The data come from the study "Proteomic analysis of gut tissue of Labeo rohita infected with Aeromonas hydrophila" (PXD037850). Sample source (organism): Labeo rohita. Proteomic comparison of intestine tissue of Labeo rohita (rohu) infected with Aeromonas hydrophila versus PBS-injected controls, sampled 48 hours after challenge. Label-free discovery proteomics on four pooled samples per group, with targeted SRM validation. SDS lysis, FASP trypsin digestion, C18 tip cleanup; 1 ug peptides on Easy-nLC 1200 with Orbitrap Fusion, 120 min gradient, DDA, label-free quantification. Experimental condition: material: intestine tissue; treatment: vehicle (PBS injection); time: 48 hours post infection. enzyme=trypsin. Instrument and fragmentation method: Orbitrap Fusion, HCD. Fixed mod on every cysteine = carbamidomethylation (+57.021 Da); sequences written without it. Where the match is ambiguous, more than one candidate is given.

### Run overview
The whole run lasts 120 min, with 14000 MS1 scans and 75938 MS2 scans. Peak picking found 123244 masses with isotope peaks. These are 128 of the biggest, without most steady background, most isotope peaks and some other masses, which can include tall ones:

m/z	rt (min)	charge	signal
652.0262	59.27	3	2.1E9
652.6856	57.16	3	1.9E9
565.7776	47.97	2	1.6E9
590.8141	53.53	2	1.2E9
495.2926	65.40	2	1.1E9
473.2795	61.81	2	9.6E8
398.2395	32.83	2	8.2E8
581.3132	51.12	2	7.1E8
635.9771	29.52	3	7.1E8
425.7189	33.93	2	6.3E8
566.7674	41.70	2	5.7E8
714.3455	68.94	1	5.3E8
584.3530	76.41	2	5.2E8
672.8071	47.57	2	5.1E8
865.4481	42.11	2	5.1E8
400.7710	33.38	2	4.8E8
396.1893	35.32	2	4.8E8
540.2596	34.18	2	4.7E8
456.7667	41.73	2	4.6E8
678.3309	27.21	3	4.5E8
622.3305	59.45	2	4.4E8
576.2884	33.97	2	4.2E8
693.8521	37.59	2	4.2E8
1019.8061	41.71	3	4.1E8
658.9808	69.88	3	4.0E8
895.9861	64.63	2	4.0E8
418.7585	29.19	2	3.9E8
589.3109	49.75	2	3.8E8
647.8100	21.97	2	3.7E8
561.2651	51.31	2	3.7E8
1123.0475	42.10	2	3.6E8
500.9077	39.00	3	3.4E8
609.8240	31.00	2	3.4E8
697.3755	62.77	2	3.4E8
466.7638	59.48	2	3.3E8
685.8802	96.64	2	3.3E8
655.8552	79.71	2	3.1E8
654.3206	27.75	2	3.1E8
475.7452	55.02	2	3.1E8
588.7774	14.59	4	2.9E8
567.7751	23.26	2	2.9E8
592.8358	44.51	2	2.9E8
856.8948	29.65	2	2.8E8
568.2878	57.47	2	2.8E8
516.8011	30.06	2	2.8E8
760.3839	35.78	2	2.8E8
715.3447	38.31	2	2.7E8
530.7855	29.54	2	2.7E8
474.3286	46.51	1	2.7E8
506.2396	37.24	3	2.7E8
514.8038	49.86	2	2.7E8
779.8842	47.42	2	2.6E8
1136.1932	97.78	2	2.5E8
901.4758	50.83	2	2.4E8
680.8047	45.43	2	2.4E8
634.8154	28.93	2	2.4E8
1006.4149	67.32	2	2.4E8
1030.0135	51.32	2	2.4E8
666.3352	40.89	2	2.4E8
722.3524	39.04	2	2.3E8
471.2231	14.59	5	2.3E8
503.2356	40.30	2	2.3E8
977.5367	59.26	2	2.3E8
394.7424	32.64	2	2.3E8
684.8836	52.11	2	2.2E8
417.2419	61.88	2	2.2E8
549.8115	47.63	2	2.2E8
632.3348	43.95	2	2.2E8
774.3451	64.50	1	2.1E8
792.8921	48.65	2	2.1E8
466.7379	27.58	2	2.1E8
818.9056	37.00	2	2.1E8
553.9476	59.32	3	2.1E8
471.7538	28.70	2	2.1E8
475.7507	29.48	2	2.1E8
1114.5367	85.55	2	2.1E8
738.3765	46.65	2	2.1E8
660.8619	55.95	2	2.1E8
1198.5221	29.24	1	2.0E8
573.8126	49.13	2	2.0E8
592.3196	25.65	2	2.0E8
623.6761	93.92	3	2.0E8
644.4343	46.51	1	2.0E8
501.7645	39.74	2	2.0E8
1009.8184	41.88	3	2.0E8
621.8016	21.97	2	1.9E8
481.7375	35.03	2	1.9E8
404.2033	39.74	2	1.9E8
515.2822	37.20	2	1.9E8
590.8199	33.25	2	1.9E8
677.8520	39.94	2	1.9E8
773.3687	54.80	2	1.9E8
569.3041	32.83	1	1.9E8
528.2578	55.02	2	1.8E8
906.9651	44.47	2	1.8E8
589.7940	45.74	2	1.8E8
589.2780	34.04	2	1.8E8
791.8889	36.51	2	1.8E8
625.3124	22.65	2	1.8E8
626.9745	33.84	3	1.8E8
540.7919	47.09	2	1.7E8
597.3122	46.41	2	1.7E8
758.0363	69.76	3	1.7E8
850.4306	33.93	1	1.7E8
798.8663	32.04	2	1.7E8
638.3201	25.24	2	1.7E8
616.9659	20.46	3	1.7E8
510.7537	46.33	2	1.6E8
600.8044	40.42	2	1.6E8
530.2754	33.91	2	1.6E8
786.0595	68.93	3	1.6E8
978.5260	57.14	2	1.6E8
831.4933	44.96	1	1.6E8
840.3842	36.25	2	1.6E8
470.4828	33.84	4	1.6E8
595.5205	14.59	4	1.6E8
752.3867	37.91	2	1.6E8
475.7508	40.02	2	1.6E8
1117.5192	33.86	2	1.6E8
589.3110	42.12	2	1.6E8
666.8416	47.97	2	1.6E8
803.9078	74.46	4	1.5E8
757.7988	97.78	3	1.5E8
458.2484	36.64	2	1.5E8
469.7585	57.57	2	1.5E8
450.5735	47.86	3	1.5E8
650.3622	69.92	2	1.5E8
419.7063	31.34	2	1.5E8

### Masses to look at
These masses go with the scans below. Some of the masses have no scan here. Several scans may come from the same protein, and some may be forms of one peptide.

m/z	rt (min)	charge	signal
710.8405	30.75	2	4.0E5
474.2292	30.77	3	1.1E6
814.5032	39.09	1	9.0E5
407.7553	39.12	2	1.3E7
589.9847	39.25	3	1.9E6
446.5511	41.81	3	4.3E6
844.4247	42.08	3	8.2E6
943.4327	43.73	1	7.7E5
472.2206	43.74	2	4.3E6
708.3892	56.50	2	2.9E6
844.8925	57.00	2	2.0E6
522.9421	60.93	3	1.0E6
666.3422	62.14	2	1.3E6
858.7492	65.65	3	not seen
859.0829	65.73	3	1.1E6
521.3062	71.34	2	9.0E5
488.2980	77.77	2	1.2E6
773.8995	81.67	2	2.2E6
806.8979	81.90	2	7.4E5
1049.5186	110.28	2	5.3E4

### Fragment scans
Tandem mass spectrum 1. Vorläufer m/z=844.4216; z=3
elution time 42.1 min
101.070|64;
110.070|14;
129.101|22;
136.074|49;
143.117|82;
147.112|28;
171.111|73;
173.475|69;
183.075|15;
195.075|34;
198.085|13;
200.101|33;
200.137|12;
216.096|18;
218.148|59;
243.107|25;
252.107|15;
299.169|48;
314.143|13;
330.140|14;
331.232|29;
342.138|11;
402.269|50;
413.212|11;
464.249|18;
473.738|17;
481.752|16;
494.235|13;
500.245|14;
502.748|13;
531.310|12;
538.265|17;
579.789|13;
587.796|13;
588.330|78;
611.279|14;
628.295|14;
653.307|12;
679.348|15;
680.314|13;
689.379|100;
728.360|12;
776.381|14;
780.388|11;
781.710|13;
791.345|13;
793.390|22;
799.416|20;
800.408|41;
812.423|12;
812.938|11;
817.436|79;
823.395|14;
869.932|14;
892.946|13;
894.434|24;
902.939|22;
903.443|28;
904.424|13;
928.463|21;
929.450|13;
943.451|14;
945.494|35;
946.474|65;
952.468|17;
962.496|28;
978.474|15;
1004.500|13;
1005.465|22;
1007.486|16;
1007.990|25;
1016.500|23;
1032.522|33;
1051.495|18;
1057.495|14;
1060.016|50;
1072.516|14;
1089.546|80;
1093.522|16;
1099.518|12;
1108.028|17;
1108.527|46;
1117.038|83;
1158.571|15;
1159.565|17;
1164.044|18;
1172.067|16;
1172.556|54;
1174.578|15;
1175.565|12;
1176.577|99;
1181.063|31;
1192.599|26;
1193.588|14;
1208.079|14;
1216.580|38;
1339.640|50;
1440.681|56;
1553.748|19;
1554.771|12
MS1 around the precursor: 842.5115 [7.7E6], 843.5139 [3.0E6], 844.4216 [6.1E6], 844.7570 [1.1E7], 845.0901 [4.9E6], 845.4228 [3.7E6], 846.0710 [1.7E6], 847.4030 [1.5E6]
Candidate: VAQNSQVNHLTYSGSQQTGEALAK
P(correct): 99%
Close rivals: -
Fragment ions: imm(Q) 101.070 | imm(H) 110.070 | y1-H2O 129.101 | imm(Y) 136.074 | a2 143.117 | y1 147.112 | b2 171.111 | int SQ-H2O 198.085 | int AQ 200.101 | y2-H2O 200.137 | int SQ 216.096 | y2 218.148 | int QN 243.107 | int NH 252.107 | b3 299.169 | int AQN 314.143 | int QNS 330.140 | y3 331.232 | y4 402.269 | b4 413.212 | y9-H2O++ 464.249 | b5 500.245 | y5 531.310 | y12-H2O++ 579.789 | b11-H2O++ 587.796 | y6 588.330 | b6-NH3 611.279 | b6 628.295 | y7 689.379 | y8-NH3 800.408 | y8 817.436 | b8-H2O 823.395 | y17-NH3++ 894.434 | y17++ 902.939 | y17++ M+1 903.443 | y9-NH3 928.463 | y9 945.494 | y18++ 952.468 | b9 978.474 | y19-NH3++ 1007.990 | y19++ 1016.500 | y10 1032.522 | y20-NH3++ 1051.495 | y20++ 1060.016 | y11-NH3 1072.516 | y11 1089.546 | y21-H2O++ 1108.028 | y21-NH3++ 1108.527 | y21++ 1117.038 | y12-H2O 1158.571 | y12-H2O M+1 1159.565 | y22-H2O++ 1172.067 | y22-NH3++ 1172.556 | b11-H2O 1174.578 | b11-NH3 1175.565 | y12 1176.577 | y22++ 1181.063 | b11 1192.599 | y23-NH3++ 1208.079 | y23++ 1216.580 | y13 1339.640 | y14 1440.681

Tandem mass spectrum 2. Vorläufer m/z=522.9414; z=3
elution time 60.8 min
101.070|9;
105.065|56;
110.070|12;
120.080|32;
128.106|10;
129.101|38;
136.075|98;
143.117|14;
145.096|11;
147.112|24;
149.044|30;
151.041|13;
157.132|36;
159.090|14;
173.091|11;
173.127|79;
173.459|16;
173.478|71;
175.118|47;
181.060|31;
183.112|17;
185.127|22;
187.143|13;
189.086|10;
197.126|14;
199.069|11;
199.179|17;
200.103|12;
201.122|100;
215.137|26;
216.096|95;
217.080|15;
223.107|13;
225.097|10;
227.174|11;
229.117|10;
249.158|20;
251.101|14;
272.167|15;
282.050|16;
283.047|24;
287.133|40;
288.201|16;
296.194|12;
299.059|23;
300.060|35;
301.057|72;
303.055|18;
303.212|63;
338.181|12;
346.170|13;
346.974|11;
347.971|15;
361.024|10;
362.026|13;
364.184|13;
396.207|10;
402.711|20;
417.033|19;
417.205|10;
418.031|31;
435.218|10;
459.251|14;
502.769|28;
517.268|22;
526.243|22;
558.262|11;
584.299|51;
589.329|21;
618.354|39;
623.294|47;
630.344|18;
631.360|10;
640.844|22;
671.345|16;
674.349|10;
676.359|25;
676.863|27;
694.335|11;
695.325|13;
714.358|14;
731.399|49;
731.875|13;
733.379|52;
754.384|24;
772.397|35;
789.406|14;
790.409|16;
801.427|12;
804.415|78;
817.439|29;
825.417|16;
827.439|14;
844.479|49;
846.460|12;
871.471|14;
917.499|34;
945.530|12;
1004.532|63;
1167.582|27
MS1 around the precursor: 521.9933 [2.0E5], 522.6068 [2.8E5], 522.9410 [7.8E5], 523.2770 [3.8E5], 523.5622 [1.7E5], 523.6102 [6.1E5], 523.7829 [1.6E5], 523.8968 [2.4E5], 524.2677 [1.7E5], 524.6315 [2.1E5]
Candidate: SQALYSLADSLDKR
P(correct): 99%
Close rivals: -
Fragment ions: imm(Q) 101.070 | imm(Y) 136.075 | y1 175.118 | b2-NH3 199.069 | b2 216.096 | b3 287.133 | y2 303.212 | int LYS 364.184 | y7++ 402.711 | int ALYS 435.218 | y8++ 459.251 | y9++ 502.769 | precursor-NH3+++ 517.268 | y10++ 584.299 | y5 618.354 | y11++ 640.844 | y12++ 676.359 | y12++ M+1 676.863 | y13-NH3++ 731.875 | y6 733.379 | y7 804.415 | y8 917.499 | y9 1004.532 | y10 1167.582

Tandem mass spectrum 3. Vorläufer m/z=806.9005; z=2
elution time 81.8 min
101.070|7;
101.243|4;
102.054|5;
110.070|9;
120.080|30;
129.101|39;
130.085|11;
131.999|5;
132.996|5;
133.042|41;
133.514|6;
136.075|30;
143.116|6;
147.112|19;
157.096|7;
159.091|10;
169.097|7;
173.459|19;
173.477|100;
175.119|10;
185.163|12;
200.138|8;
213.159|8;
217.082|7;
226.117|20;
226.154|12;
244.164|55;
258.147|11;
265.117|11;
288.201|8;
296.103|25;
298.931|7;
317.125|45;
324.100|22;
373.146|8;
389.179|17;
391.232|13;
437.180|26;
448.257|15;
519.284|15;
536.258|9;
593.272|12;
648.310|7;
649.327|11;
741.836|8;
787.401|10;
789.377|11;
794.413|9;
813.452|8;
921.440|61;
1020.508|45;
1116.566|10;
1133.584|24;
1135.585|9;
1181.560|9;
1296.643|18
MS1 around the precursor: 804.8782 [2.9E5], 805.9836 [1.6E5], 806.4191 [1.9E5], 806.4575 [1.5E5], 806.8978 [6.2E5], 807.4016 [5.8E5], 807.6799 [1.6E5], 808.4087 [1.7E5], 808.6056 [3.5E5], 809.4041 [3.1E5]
Candidate: GVCYLVLCEAGFPK
P(correct): 99%
Close rivals: -
Fragment ions: imm(E) 102.054 | imm(F) 120.080 | a2 129.101 | y1-NH3 130.085 | imm(C(cam)) 133.042 | imm(Y) 136.075 | y1 147.112 | b2 157.096 | int LV-CO 185.163 | int LV 213.159 | y2-H2O 226.154 | y2 244.164 | int CY-CO 296.103 | b3 317.125 | int CY 324.100 | y3 391.232 | int CYL 437.180 | y4 448.257 | y5 519.284 | b5 593.272 | b7-H2O 787.401 | y8 921.440 | y9 1020.508 | y10-NH3 1116.566 | y10 1133.584 | y11 1296.643

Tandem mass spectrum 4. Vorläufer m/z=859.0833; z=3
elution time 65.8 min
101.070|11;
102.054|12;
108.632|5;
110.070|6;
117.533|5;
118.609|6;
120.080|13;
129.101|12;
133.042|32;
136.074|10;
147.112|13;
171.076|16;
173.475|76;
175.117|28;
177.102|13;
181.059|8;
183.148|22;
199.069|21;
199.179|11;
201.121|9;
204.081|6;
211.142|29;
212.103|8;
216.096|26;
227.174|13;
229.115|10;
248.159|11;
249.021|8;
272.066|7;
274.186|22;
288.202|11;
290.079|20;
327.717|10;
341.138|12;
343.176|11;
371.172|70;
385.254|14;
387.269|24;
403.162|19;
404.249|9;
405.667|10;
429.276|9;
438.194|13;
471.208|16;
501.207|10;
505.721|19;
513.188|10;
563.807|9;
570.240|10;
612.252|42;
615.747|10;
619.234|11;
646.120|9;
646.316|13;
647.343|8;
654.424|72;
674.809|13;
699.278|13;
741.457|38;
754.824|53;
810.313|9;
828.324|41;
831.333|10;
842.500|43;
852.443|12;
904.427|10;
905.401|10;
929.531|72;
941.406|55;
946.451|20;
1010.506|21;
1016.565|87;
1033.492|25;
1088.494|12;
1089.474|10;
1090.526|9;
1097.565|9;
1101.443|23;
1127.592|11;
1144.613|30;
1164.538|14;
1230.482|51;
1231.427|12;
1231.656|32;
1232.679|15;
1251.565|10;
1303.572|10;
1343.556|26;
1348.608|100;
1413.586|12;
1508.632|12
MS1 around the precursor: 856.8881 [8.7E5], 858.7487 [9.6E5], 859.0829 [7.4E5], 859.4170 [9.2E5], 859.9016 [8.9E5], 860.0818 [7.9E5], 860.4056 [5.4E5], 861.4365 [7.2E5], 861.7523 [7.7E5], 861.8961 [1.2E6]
Candidate: HSQCVSELCELSQSSTSPAVLVR isolated at M+1
P(correct): 99%
Close rivals: -
Fragment ions: imm(Q) 101.070 | imm(E) 102.054 | imm(H) 110.070 | imm(C(cam)) 133.042 | y1 175.117 | int LS 201.121 | int SQ 216.096 | int CE-H2O 272.066 | y2 274.186 | int CE 290.079 | y6++ 327.717 | b6-H2O++ 341.138 | y3 387.269 | int ELC 403.162 | b7-H2O++ 405.667 | b8++ 471.208 | b4 513.188 | y11-H2O++ 563.807 | b5 612.252 | b10++ 615.747 | y6 654.424 | b6 699.278 | y7 741.457 | b7-H2O 810.313 | b7 828.324 | y8 842.500 | y9 929.531 | b8 941.406 | y10 1016.565 | b9 1101.443 | y11-NH3 1127.592 | y11 1144.613 | b10 1230.482 | y12 1231.656 | b11 1343.556 | b12-NH3 1413.586

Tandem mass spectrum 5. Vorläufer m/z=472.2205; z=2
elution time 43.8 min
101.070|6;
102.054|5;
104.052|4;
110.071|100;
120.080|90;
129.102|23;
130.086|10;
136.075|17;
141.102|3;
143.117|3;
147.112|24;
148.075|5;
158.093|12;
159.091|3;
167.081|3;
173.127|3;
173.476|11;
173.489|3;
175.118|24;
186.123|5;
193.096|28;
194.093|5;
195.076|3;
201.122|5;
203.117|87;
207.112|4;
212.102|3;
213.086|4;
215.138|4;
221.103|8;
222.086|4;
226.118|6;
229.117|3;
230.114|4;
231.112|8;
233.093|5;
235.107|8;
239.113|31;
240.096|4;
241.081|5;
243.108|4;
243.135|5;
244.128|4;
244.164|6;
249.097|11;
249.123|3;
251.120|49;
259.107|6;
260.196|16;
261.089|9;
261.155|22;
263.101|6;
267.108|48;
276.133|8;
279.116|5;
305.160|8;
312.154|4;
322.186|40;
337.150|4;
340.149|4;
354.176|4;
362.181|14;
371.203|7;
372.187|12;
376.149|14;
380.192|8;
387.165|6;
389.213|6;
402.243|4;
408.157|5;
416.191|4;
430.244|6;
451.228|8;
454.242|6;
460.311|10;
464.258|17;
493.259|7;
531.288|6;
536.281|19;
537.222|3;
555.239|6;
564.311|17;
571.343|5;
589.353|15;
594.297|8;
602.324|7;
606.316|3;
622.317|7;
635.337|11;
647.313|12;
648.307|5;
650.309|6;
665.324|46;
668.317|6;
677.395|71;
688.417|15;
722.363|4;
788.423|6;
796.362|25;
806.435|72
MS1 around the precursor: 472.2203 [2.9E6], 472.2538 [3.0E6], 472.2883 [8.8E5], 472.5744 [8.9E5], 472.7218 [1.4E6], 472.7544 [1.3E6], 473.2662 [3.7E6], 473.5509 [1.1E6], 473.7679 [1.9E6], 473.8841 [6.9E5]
Candidate: FMEFQNK
P(correct): 99%
Close rivals: -
Fragment ions: imm(Q) 101.070 | imm(E) 102.054 | imm(M) 104.052 | imm(F) 120.080 | y1-H2O 129.102 | y1-NH3 130.086 | y1 147.112 | y2-NH3 244.128 | a2 251.120 | y2 261.155 | b2 279.116 | y3-H2O 371.203 | y3-NH3 372.187 | y3 389.213 | b3 408.157 | y4 536.281 | y5-H2O 647.313 | y5 665.324 | y6 796.362
Looks chimeric with: HELIEFR [z=2] - y1 175.118 | b2 267.108 | y2 322.186 | b3 380.192 | y3 451.228 | y4 564.311 | b5 622.317 | y5 677.395 | y6 806.435

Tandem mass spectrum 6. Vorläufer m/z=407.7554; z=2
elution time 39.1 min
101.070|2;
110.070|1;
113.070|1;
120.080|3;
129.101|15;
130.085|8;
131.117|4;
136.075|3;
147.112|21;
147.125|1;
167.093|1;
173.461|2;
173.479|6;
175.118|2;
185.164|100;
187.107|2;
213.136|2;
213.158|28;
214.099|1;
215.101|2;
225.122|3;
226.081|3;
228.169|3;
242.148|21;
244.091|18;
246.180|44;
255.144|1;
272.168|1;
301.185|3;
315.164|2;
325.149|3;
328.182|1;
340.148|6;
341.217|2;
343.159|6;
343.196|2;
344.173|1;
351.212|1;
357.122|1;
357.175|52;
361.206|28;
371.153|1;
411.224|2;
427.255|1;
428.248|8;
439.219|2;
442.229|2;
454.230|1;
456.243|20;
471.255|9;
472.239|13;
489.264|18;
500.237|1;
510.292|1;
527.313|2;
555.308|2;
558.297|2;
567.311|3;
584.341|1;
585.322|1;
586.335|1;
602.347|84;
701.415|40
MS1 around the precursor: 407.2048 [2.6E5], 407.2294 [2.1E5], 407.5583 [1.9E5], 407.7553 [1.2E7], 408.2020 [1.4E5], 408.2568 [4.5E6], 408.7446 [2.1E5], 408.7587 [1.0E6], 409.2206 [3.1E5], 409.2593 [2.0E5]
Candidate: IVLQDVK
P(correct): 99%
Close rivals: -
Fragment ions: imm(Q) 101.070 | y1-H2O 129.101 | y1-NH3 130.085 | y1 147.112 | a2 185.164 | int DV-CO 187.107 | b2 213.158 | int DV 215.101 | y2-H2O 228.169 | int LQ 242.148 | int QD 244.091 | y2 246.180 | int VLQ 341.217 | int QDV 343.159 | y3-H2O 343.196 | y6++ 351.212 | int LQD 357.175 | y3 361.206 | int VLQD 456.243 | y4-H2O 471.255 | y4-NH3 472.239 | y4 489.264 | y5-H2O 584.341 | y5-NH3 585.322 | y5 602.347 | y6 701.415

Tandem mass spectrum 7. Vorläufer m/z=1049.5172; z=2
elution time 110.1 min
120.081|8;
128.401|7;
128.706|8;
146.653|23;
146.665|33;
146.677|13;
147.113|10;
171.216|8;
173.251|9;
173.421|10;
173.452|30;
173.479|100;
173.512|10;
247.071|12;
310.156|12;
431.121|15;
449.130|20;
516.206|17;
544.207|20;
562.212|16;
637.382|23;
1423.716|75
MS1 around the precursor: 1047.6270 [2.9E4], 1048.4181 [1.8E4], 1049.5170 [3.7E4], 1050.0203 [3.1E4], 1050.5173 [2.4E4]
Candidate: DMDSLLPLMNMVIYSIDK
P(correct): 90%
Close rivals: -
Fragment ions: y1 147.113 | b2 247.071 | b4-H2O 431.121 | b4 449.130 | b5-H2O 544.207 | b5 562.212 | y12 1423.716

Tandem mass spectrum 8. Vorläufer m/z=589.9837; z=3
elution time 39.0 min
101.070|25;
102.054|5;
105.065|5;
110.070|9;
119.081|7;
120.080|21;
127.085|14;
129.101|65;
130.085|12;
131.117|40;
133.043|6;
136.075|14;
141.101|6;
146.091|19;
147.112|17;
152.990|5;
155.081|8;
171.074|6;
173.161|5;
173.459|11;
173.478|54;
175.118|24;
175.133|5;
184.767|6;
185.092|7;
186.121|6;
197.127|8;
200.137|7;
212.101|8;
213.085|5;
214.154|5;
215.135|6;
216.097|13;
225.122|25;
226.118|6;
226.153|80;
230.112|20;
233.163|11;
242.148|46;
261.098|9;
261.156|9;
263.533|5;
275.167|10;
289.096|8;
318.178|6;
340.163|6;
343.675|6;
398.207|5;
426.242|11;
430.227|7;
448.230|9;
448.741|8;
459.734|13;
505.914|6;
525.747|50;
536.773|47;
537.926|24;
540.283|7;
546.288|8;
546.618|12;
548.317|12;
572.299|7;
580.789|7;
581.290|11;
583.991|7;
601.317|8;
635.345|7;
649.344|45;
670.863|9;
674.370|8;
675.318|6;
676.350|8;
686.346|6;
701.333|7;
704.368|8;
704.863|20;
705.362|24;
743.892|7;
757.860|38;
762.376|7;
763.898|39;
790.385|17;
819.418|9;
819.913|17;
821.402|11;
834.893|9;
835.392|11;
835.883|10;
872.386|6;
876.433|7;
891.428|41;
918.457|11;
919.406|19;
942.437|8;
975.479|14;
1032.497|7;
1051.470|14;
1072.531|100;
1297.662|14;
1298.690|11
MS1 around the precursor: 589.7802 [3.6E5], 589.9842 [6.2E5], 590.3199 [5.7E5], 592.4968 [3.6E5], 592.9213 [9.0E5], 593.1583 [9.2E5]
Candidate: LQTQPKPGPGESPLYR
P(correct): 99%
Close rivals: -
Fragment ions: imm(Q) 101.070 | imm(E) 102.054 | imm(Y) 136.075 | y1 175.118 | int GPG 212.101 | a2 214.154 | b2-NH3 225.122 | b2 242.148 | y5++ 318.178 | y8++ 459.734 | y10++ 536.773 | y4 548.317 | int PGESPL 581.290 | y5 635.345 | y12++ 649.344 | y13-H2O++ 704.368 | y13-NH3++ 704.863 | y13-NH3++ M+1 705.362 | y14++ 763.898 | y15-NH3++ 819.418 | y15-NH3++ M+1 819.913 | y7 821.402 | y8 918.457 | y9 975.479 | y10 1072.531 | y12 1297.662

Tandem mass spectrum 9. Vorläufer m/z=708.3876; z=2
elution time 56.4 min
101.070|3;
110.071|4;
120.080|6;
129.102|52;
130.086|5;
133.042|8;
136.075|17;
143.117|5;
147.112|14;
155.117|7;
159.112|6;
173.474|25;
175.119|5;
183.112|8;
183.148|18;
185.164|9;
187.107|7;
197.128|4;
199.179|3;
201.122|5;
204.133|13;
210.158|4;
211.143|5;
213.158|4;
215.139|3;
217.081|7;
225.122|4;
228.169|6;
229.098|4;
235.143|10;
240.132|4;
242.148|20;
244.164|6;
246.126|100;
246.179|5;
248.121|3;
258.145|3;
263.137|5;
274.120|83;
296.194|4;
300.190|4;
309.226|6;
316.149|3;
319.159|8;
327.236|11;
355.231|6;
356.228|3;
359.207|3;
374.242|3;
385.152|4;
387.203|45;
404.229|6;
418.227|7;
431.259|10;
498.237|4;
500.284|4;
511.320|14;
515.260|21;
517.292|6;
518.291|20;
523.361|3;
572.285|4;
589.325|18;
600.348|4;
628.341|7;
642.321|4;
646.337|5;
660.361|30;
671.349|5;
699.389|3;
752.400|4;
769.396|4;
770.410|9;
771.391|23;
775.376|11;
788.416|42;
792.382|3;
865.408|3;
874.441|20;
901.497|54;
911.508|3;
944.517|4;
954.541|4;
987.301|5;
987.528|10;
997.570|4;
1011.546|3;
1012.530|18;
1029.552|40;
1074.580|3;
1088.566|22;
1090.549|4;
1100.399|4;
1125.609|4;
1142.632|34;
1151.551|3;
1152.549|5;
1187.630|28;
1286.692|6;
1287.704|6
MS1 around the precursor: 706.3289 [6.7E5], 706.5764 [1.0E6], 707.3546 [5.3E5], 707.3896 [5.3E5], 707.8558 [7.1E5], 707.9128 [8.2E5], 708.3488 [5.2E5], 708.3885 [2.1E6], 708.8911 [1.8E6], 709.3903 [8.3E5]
Candidate: CLLQIQAASGQVK
P(correct): 99%
Close rivals: -
Fragment ions: imm(Q) 101.070 | y1-H2O 129.102 | y1-NH3 130.086 | a1 133.042 | y1 147.112 | y2-H2O 228.169 | int LQ 242.148 | a2 246.126 | y2 246.179 | b2 274.120 | int LLQ 355.231 | y3-H2O 356.228 | a3 359.207 | y3 374.242 | b3 387.203 | y4 431.259 | b4-NH3 498.237 | y5-H2O 500.284 | b4 515.260 | y5 518.291 | y6 589.325 | a5 600.348 | b5 628.341 | y7 660.361 | precursor-H2O++ 699.389 | y8-H2O 770.410 | y8-NH3 771.391 | y8 788.416 | y9 901.497 | y10-H2O 1011.546 | y10-NH3 1012.530 | y10 1029.552 | y11-NH3 1125.609 | y11 1142.632

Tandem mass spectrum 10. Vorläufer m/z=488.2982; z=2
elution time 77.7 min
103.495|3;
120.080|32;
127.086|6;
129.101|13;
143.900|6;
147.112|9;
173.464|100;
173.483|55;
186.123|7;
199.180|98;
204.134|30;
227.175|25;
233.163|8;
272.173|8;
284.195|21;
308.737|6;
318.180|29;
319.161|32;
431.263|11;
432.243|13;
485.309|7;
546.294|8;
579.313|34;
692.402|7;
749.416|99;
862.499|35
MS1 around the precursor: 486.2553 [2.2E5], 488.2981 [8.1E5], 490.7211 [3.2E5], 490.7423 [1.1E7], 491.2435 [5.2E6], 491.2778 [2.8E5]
Candidate: ILGLFIDGK
P(correct): 99%
Close rivals: -
Fragment ions: imm(F) 120.080 | y1-H2O 129.101 | y1 147.112 | y2-H2O 186.123 | a2 199.180 | y2 204.134 | b2 227.175 | b3 284.195 | int GLF 318.180 | y3 319.161 | int LGLF 431.263 | y4 432.243 | y5 579.313 | y6 692.402 | y7 749.416 | y8 862.499

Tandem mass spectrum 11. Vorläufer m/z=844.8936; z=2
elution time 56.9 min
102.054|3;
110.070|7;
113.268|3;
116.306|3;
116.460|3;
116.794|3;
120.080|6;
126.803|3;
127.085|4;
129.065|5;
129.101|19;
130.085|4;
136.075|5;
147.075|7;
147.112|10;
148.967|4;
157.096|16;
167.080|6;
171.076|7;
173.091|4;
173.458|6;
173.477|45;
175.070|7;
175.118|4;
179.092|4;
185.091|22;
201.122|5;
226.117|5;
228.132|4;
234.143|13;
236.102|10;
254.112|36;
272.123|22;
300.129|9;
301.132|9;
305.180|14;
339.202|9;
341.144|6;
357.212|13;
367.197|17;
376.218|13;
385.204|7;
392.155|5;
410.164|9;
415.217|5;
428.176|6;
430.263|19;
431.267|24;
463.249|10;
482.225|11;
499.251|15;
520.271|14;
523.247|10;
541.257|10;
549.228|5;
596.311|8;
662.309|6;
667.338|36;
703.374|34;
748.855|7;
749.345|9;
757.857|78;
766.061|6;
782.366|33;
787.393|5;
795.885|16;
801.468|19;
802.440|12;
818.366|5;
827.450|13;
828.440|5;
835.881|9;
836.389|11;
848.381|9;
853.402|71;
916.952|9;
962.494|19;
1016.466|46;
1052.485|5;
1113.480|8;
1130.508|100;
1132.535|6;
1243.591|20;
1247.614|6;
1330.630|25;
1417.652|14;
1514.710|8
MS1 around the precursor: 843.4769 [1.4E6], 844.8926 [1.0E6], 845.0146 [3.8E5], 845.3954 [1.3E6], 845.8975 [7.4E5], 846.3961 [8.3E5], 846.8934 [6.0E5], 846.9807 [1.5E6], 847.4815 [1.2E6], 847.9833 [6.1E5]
Candidate: SSPSSINYADFGSAASK
P(correct): 99%
Close rivals: -
Fragment ions: imm(F) 120.080 | y1-H2O 129.101 | y1-NH3 130.085 | imm(Y) 136.075 | a2 147.075 | y1 147.112 | int SP-CO 157.096 | int SP-H2O 167.080 | b2 175.070 | int SP 185.091 | int SI 201.122 | int IN 228.132 | y2 234.143 | b3-H2O 254.112 | b3 272.123 | y3 305.180 | b4-H2O 341.144 | y4 376.218 | int PSSI 385.204 | b5-H2O 428.176 | y5 463.249 | int PSSIN 499.251 | y6 520.271 | b6-H2O 541.257 | int PSSINY 662.309 | y7 667.338 | y15-H2O++ 748.855 | y15-NH3++ 749.345 | y15++ 757.857 | y8 782.366 | b8-H2O 818.366 | precursor-H2O++ 835.881 | precursor-H2O++ M+1 836.389 | y9 853.402 | y10 1016.466 | y11-NH3 1113.480 | y11 1130.508 | y12 1243.591 | y13 1330.630 | y14 1417.652 | y15 1514.710

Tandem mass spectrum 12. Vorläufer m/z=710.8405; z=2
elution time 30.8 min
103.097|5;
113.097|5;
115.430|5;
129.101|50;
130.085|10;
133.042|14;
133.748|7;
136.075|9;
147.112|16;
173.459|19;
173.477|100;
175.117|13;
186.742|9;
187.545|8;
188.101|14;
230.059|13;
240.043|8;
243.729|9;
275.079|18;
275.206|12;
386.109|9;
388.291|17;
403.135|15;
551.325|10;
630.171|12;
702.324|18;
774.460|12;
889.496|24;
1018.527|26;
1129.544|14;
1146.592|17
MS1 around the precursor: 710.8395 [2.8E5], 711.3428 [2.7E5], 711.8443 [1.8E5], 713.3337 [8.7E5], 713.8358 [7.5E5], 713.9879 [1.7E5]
Candidate: CNQEDTIGDLKK
P(correct): 99%
Close rivals: -
Fragment ions: y1-H2O 129.101 | y1-NH3 130.085 | a1 133.042 | y1 147.112 | b2 275.079 | y2 275.206 | b3-NH3 386.109 | y3 388.291 | b3 403.135 | b5-NH3 630.171 | precursor-NH3++ 702.324 | y7 774.460 | y8 889.496 | y9 1018.527 | y10-NH3 1129.544 | y10 1146.592

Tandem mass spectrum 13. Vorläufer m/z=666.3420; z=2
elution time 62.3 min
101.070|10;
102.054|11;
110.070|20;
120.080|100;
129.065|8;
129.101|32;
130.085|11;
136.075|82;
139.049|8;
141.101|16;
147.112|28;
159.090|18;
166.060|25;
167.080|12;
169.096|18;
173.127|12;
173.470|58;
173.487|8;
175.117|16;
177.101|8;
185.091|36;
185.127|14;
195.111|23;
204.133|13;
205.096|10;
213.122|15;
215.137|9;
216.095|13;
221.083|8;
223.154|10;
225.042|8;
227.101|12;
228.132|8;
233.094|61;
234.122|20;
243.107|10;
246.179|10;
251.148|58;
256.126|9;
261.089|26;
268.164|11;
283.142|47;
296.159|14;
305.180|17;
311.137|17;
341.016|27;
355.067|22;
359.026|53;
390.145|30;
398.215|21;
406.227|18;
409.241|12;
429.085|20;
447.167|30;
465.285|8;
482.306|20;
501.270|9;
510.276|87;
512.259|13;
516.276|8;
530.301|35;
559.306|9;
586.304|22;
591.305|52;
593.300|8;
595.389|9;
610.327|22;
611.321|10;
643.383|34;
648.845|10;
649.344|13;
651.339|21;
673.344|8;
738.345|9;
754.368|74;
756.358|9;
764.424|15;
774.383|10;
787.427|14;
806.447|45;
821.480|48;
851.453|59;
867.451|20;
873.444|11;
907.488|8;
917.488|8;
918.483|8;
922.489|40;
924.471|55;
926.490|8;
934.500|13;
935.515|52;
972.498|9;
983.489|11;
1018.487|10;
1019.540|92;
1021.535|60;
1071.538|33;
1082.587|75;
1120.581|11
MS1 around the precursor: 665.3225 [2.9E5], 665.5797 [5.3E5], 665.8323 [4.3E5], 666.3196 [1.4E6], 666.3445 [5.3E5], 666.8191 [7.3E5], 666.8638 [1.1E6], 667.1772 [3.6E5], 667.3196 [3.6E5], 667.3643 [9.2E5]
Candidate: FYSQYLGGQLR
P(correct): 99%
Close rivals: -
Fragment ions: imm(Q) 101.070 | imm(F) 120.080 | imm(Y) 136.075 | y1 175.117 | a2 283.142 | b2 311.137 | y5 530.301 | y6 643.383 | y7 806.447 | y8 934.500 | y9 1021.535
Looks chimeric with: EMFGLYGQTTGK [z=2] - y1 147.112 | y2 204.133 | b2 261.089 | y3 305.180 | y4 406.227 | y6 591.305 | y7 754.368 | y8 867.451 | y9 924.471 | y10 1071.538

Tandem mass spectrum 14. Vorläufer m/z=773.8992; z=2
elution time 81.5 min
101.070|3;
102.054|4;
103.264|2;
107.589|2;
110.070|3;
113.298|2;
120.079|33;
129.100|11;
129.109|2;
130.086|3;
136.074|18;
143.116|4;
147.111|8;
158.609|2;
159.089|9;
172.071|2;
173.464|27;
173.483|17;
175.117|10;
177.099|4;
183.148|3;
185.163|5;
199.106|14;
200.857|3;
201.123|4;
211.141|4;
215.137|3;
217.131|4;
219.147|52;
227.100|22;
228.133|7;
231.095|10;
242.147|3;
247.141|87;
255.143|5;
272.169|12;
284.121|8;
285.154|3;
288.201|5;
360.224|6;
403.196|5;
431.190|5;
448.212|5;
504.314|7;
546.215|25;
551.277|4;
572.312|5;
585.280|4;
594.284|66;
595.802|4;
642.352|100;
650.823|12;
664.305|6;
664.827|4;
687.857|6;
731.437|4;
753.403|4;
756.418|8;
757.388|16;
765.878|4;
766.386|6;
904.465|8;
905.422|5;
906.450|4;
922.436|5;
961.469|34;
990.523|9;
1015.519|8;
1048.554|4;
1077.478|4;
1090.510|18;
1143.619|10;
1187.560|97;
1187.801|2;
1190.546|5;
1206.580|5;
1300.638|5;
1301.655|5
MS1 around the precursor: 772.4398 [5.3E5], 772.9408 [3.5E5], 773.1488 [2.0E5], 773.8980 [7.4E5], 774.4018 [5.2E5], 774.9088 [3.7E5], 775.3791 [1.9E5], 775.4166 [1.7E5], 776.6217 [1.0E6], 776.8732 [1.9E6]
Candidate: FVIPEGFDPSSVPR
P(correct): 99%
Close rivals: -
Fragment ions: imm(E) 102.054 | imm(F) 120.079 | y1 175.117 | int IP-CO 183.148 | int PE-CO 199.106 | int IP 211.141 | a2 219.147 | int PE 227.100 | b2 247.141 | y2-NH3 255.143 | y2 272.169 | int PEG 284.121 | b3 360.224 | int PEGF 431.190 | int PEGFD 546.215 | y11-H2O++ 585.280 | y11++ 594.284 | y6 642.352 | y12++ 650.823 | y7 757.388 | b8 905.422 | y9 961.469 | y10 1090.510 | y11 1187.560 | y12 1300.638

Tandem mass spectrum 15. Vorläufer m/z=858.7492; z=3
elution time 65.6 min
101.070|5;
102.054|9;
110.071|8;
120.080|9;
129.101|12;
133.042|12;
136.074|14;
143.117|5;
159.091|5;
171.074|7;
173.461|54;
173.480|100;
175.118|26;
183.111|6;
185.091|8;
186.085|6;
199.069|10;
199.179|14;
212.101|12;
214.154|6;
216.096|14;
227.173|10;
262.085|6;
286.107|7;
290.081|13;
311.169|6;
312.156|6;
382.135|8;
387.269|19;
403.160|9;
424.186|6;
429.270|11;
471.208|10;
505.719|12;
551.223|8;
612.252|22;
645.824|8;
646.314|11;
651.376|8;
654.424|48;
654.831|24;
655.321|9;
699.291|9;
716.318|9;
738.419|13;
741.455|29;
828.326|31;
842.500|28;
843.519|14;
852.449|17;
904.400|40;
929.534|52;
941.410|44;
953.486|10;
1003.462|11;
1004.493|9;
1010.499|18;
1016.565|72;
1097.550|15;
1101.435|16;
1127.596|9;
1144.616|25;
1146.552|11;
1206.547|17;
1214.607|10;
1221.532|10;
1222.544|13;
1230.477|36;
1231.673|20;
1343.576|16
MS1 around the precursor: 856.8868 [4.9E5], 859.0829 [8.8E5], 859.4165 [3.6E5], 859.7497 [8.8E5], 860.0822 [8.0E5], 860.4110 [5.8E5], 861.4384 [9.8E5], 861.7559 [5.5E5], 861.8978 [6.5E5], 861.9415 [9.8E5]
Candidate: HSQCVSELCELSQSSTSPAVLVR
P(correct): 99%
Close rivals: -
Fragment ions: imm(Q) 101.070 | imm(E) 102.054 | imm(H) 110.071 | imm(C(cam)) 133.042 | y1 175.118 | int SP 185.091 | int SQ 216.096 | y3 387.269 | int ELC 403.160 | b8++ 471.208 | b9++ 551.223 | b5 612.252 | y6 654.424 | b6 699.291 | y7 741.455 | b7 828.326 | y8 842.500 | y9 929.534 | b8 941.410 | y10 1016.565 | b9 1101.435 | y11-NH3 1127.596 | y11 1144.616 | b10 1230.477 | b11 1343.576

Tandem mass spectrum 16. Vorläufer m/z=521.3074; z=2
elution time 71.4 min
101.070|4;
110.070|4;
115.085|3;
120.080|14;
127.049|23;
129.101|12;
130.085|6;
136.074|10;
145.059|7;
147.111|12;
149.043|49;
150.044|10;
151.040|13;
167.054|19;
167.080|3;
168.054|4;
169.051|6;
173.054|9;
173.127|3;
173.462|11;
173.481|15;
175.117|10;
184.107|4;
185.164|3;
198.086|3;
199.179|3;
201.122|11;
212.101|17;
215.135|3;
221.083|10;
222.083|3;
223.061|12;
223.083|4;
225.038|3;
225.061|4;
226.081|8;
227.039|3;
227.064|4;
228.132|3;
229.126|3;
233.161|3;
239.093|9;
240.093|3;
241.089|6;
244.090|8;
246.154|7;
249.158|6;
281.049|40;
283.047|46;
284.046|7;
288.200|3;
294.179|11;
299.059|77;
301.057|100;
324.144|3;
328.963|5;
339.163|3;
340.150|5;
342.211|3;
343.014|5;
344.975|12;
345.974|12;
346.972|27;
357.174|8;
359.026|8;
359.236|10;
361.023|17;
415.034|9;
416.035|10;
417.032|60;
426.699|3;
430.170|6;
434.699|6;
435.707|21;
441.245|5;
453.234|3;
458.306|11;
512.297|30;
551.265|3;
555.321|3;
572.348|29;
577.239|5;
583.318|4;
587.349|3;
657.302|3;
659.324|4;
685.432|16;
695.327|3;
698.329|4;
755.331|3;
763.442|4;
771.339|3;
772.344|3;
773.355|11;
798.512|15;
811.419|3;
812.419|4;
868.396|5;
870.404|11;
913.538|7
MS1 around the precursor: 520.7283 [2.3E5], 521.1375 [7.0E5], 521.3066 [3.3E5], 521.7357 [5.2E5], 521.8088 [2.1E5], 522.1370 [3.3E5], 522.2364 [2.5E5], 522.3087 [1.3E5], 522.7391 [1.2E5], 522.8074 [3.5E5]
Candidate: QDLLNVLAR
P(correct): 99%
Close rivals: -
Fragment ions: a1 101.070 | y1 175.117 | b2-H2O 226.081 | b2-NH3 227.064 | y2-NH3 229.126 | b2 244.090 | y2 246.154 | b3-H2O 339.163 | b3-NH3 340.150 | y3-NH3 342.211 | b3 357.174 | y3 359.236 | b4-NH3 453.234 | y4 458.306 | precursor-H2O++ 512.297 | y5-NH3 555.321 | y5 572.348 | y6 685.432 | y7 798.512 | y8 913.538

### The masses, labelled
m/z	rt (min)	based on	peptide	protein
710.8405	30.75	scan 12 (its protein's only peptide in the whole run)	CNQEDTIGDLKK	Ubiquitin-like protein 5 (A0A498NL81) (rests on one peptide)
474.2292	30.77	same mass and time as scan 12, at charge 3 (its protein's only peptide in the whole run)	CNQEDTIGDLKK	Ubiquitin-like protein 5 (A0A498NL81) (rests on one peptide)
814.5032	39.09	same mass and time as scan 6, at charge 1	IVLQDVK	ferroxidase (A0A498NJB5)
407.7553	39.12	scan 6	IVLQDVK	ferroxidase (A0A498NJB5)
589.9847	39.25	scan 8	LQTQPKPGPGESPLYR	Mitochondrial carnitine/acylcarnitine carrier protein (A0ABQ8LBW3)
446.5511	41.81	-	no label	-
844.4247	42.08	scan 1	VAQNSQVNHLTYSGSQQTGEALAK	ferroxidase (A0A498NJB5)
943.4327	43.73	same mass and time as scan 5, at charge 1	FMEFQNK	ferroxidase (A0A498NJB5)
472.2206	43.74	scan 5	FMEFQNK	ferroxidase (A0A498NJB5)
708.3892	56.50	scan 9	CLLQIQAASGQVK	Mitochondrial carnitine/acylcarnitine carrier protein (A0ABQ8LBW3)
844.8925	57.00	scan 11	SSPSSINYADFGSAASK	ferroxidase (A0A498NJB5)
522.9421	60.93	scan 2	SQALYSLADSLDKR	ferroxidase (A0A498NJB5)
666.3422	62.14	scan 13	FYSQYLGGQLR	ferroxidase (A0A498NJB5)
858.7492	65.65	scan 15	HSQCVSELCELSQSSTSPAVLVR	ferroxidase (A0A498NJB5)
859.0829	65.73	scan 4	HSQCVSELCELSQSSTSPAVLVR isolated at M+1	ferroxidase (A0A498NJB5)
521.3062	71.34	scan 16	QDLLNVLAR	PAT complex subunit CCDC47 (A0ABQ8MU78)
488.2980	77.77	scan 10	ILGLFIDGK	ferroxidase (A0A498NJB5)
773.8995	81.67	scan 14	FVIPEGFDPSSVPR	ferroxidase (A0A498NJB5)
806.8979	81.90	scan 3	GVCYLVLCEAGFPK	Vesicle-trafficking protein SEC22b-B (A0ABQ8MGB4)
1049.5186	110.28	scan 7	DMDSLLPLMNMVIYSIDK	PAT complex subunit CCDC47 (A0ABQ8MU78)

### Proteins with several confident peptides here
- Scans 1, 2, 4, 5, 6, 10, 11, 13, 14 and 15: 9 peptides of ferroxidase (ROHU_016660, A0A498NJB5). These scans cover residues 23-31, 98-120, 215-238, 467-508, 560-573, 780-786 and 791-797 of its 891 residues.
- Scans 7 and 16: 2 peptides of PAT complex subunit CCDC47 (H4Q32_010114, A0ABQ8MU78). These scans cover residues 230-238 and 377-394 of its 485 residues.
- Scans 8 and 9: 2 peptides of Mitochondrial carnitine/acylcarnitine carrier protein (H4Q32_030775, A0ABQ8LBW3). These scans cover residues 89-104 and 187-199 of its 359 residues.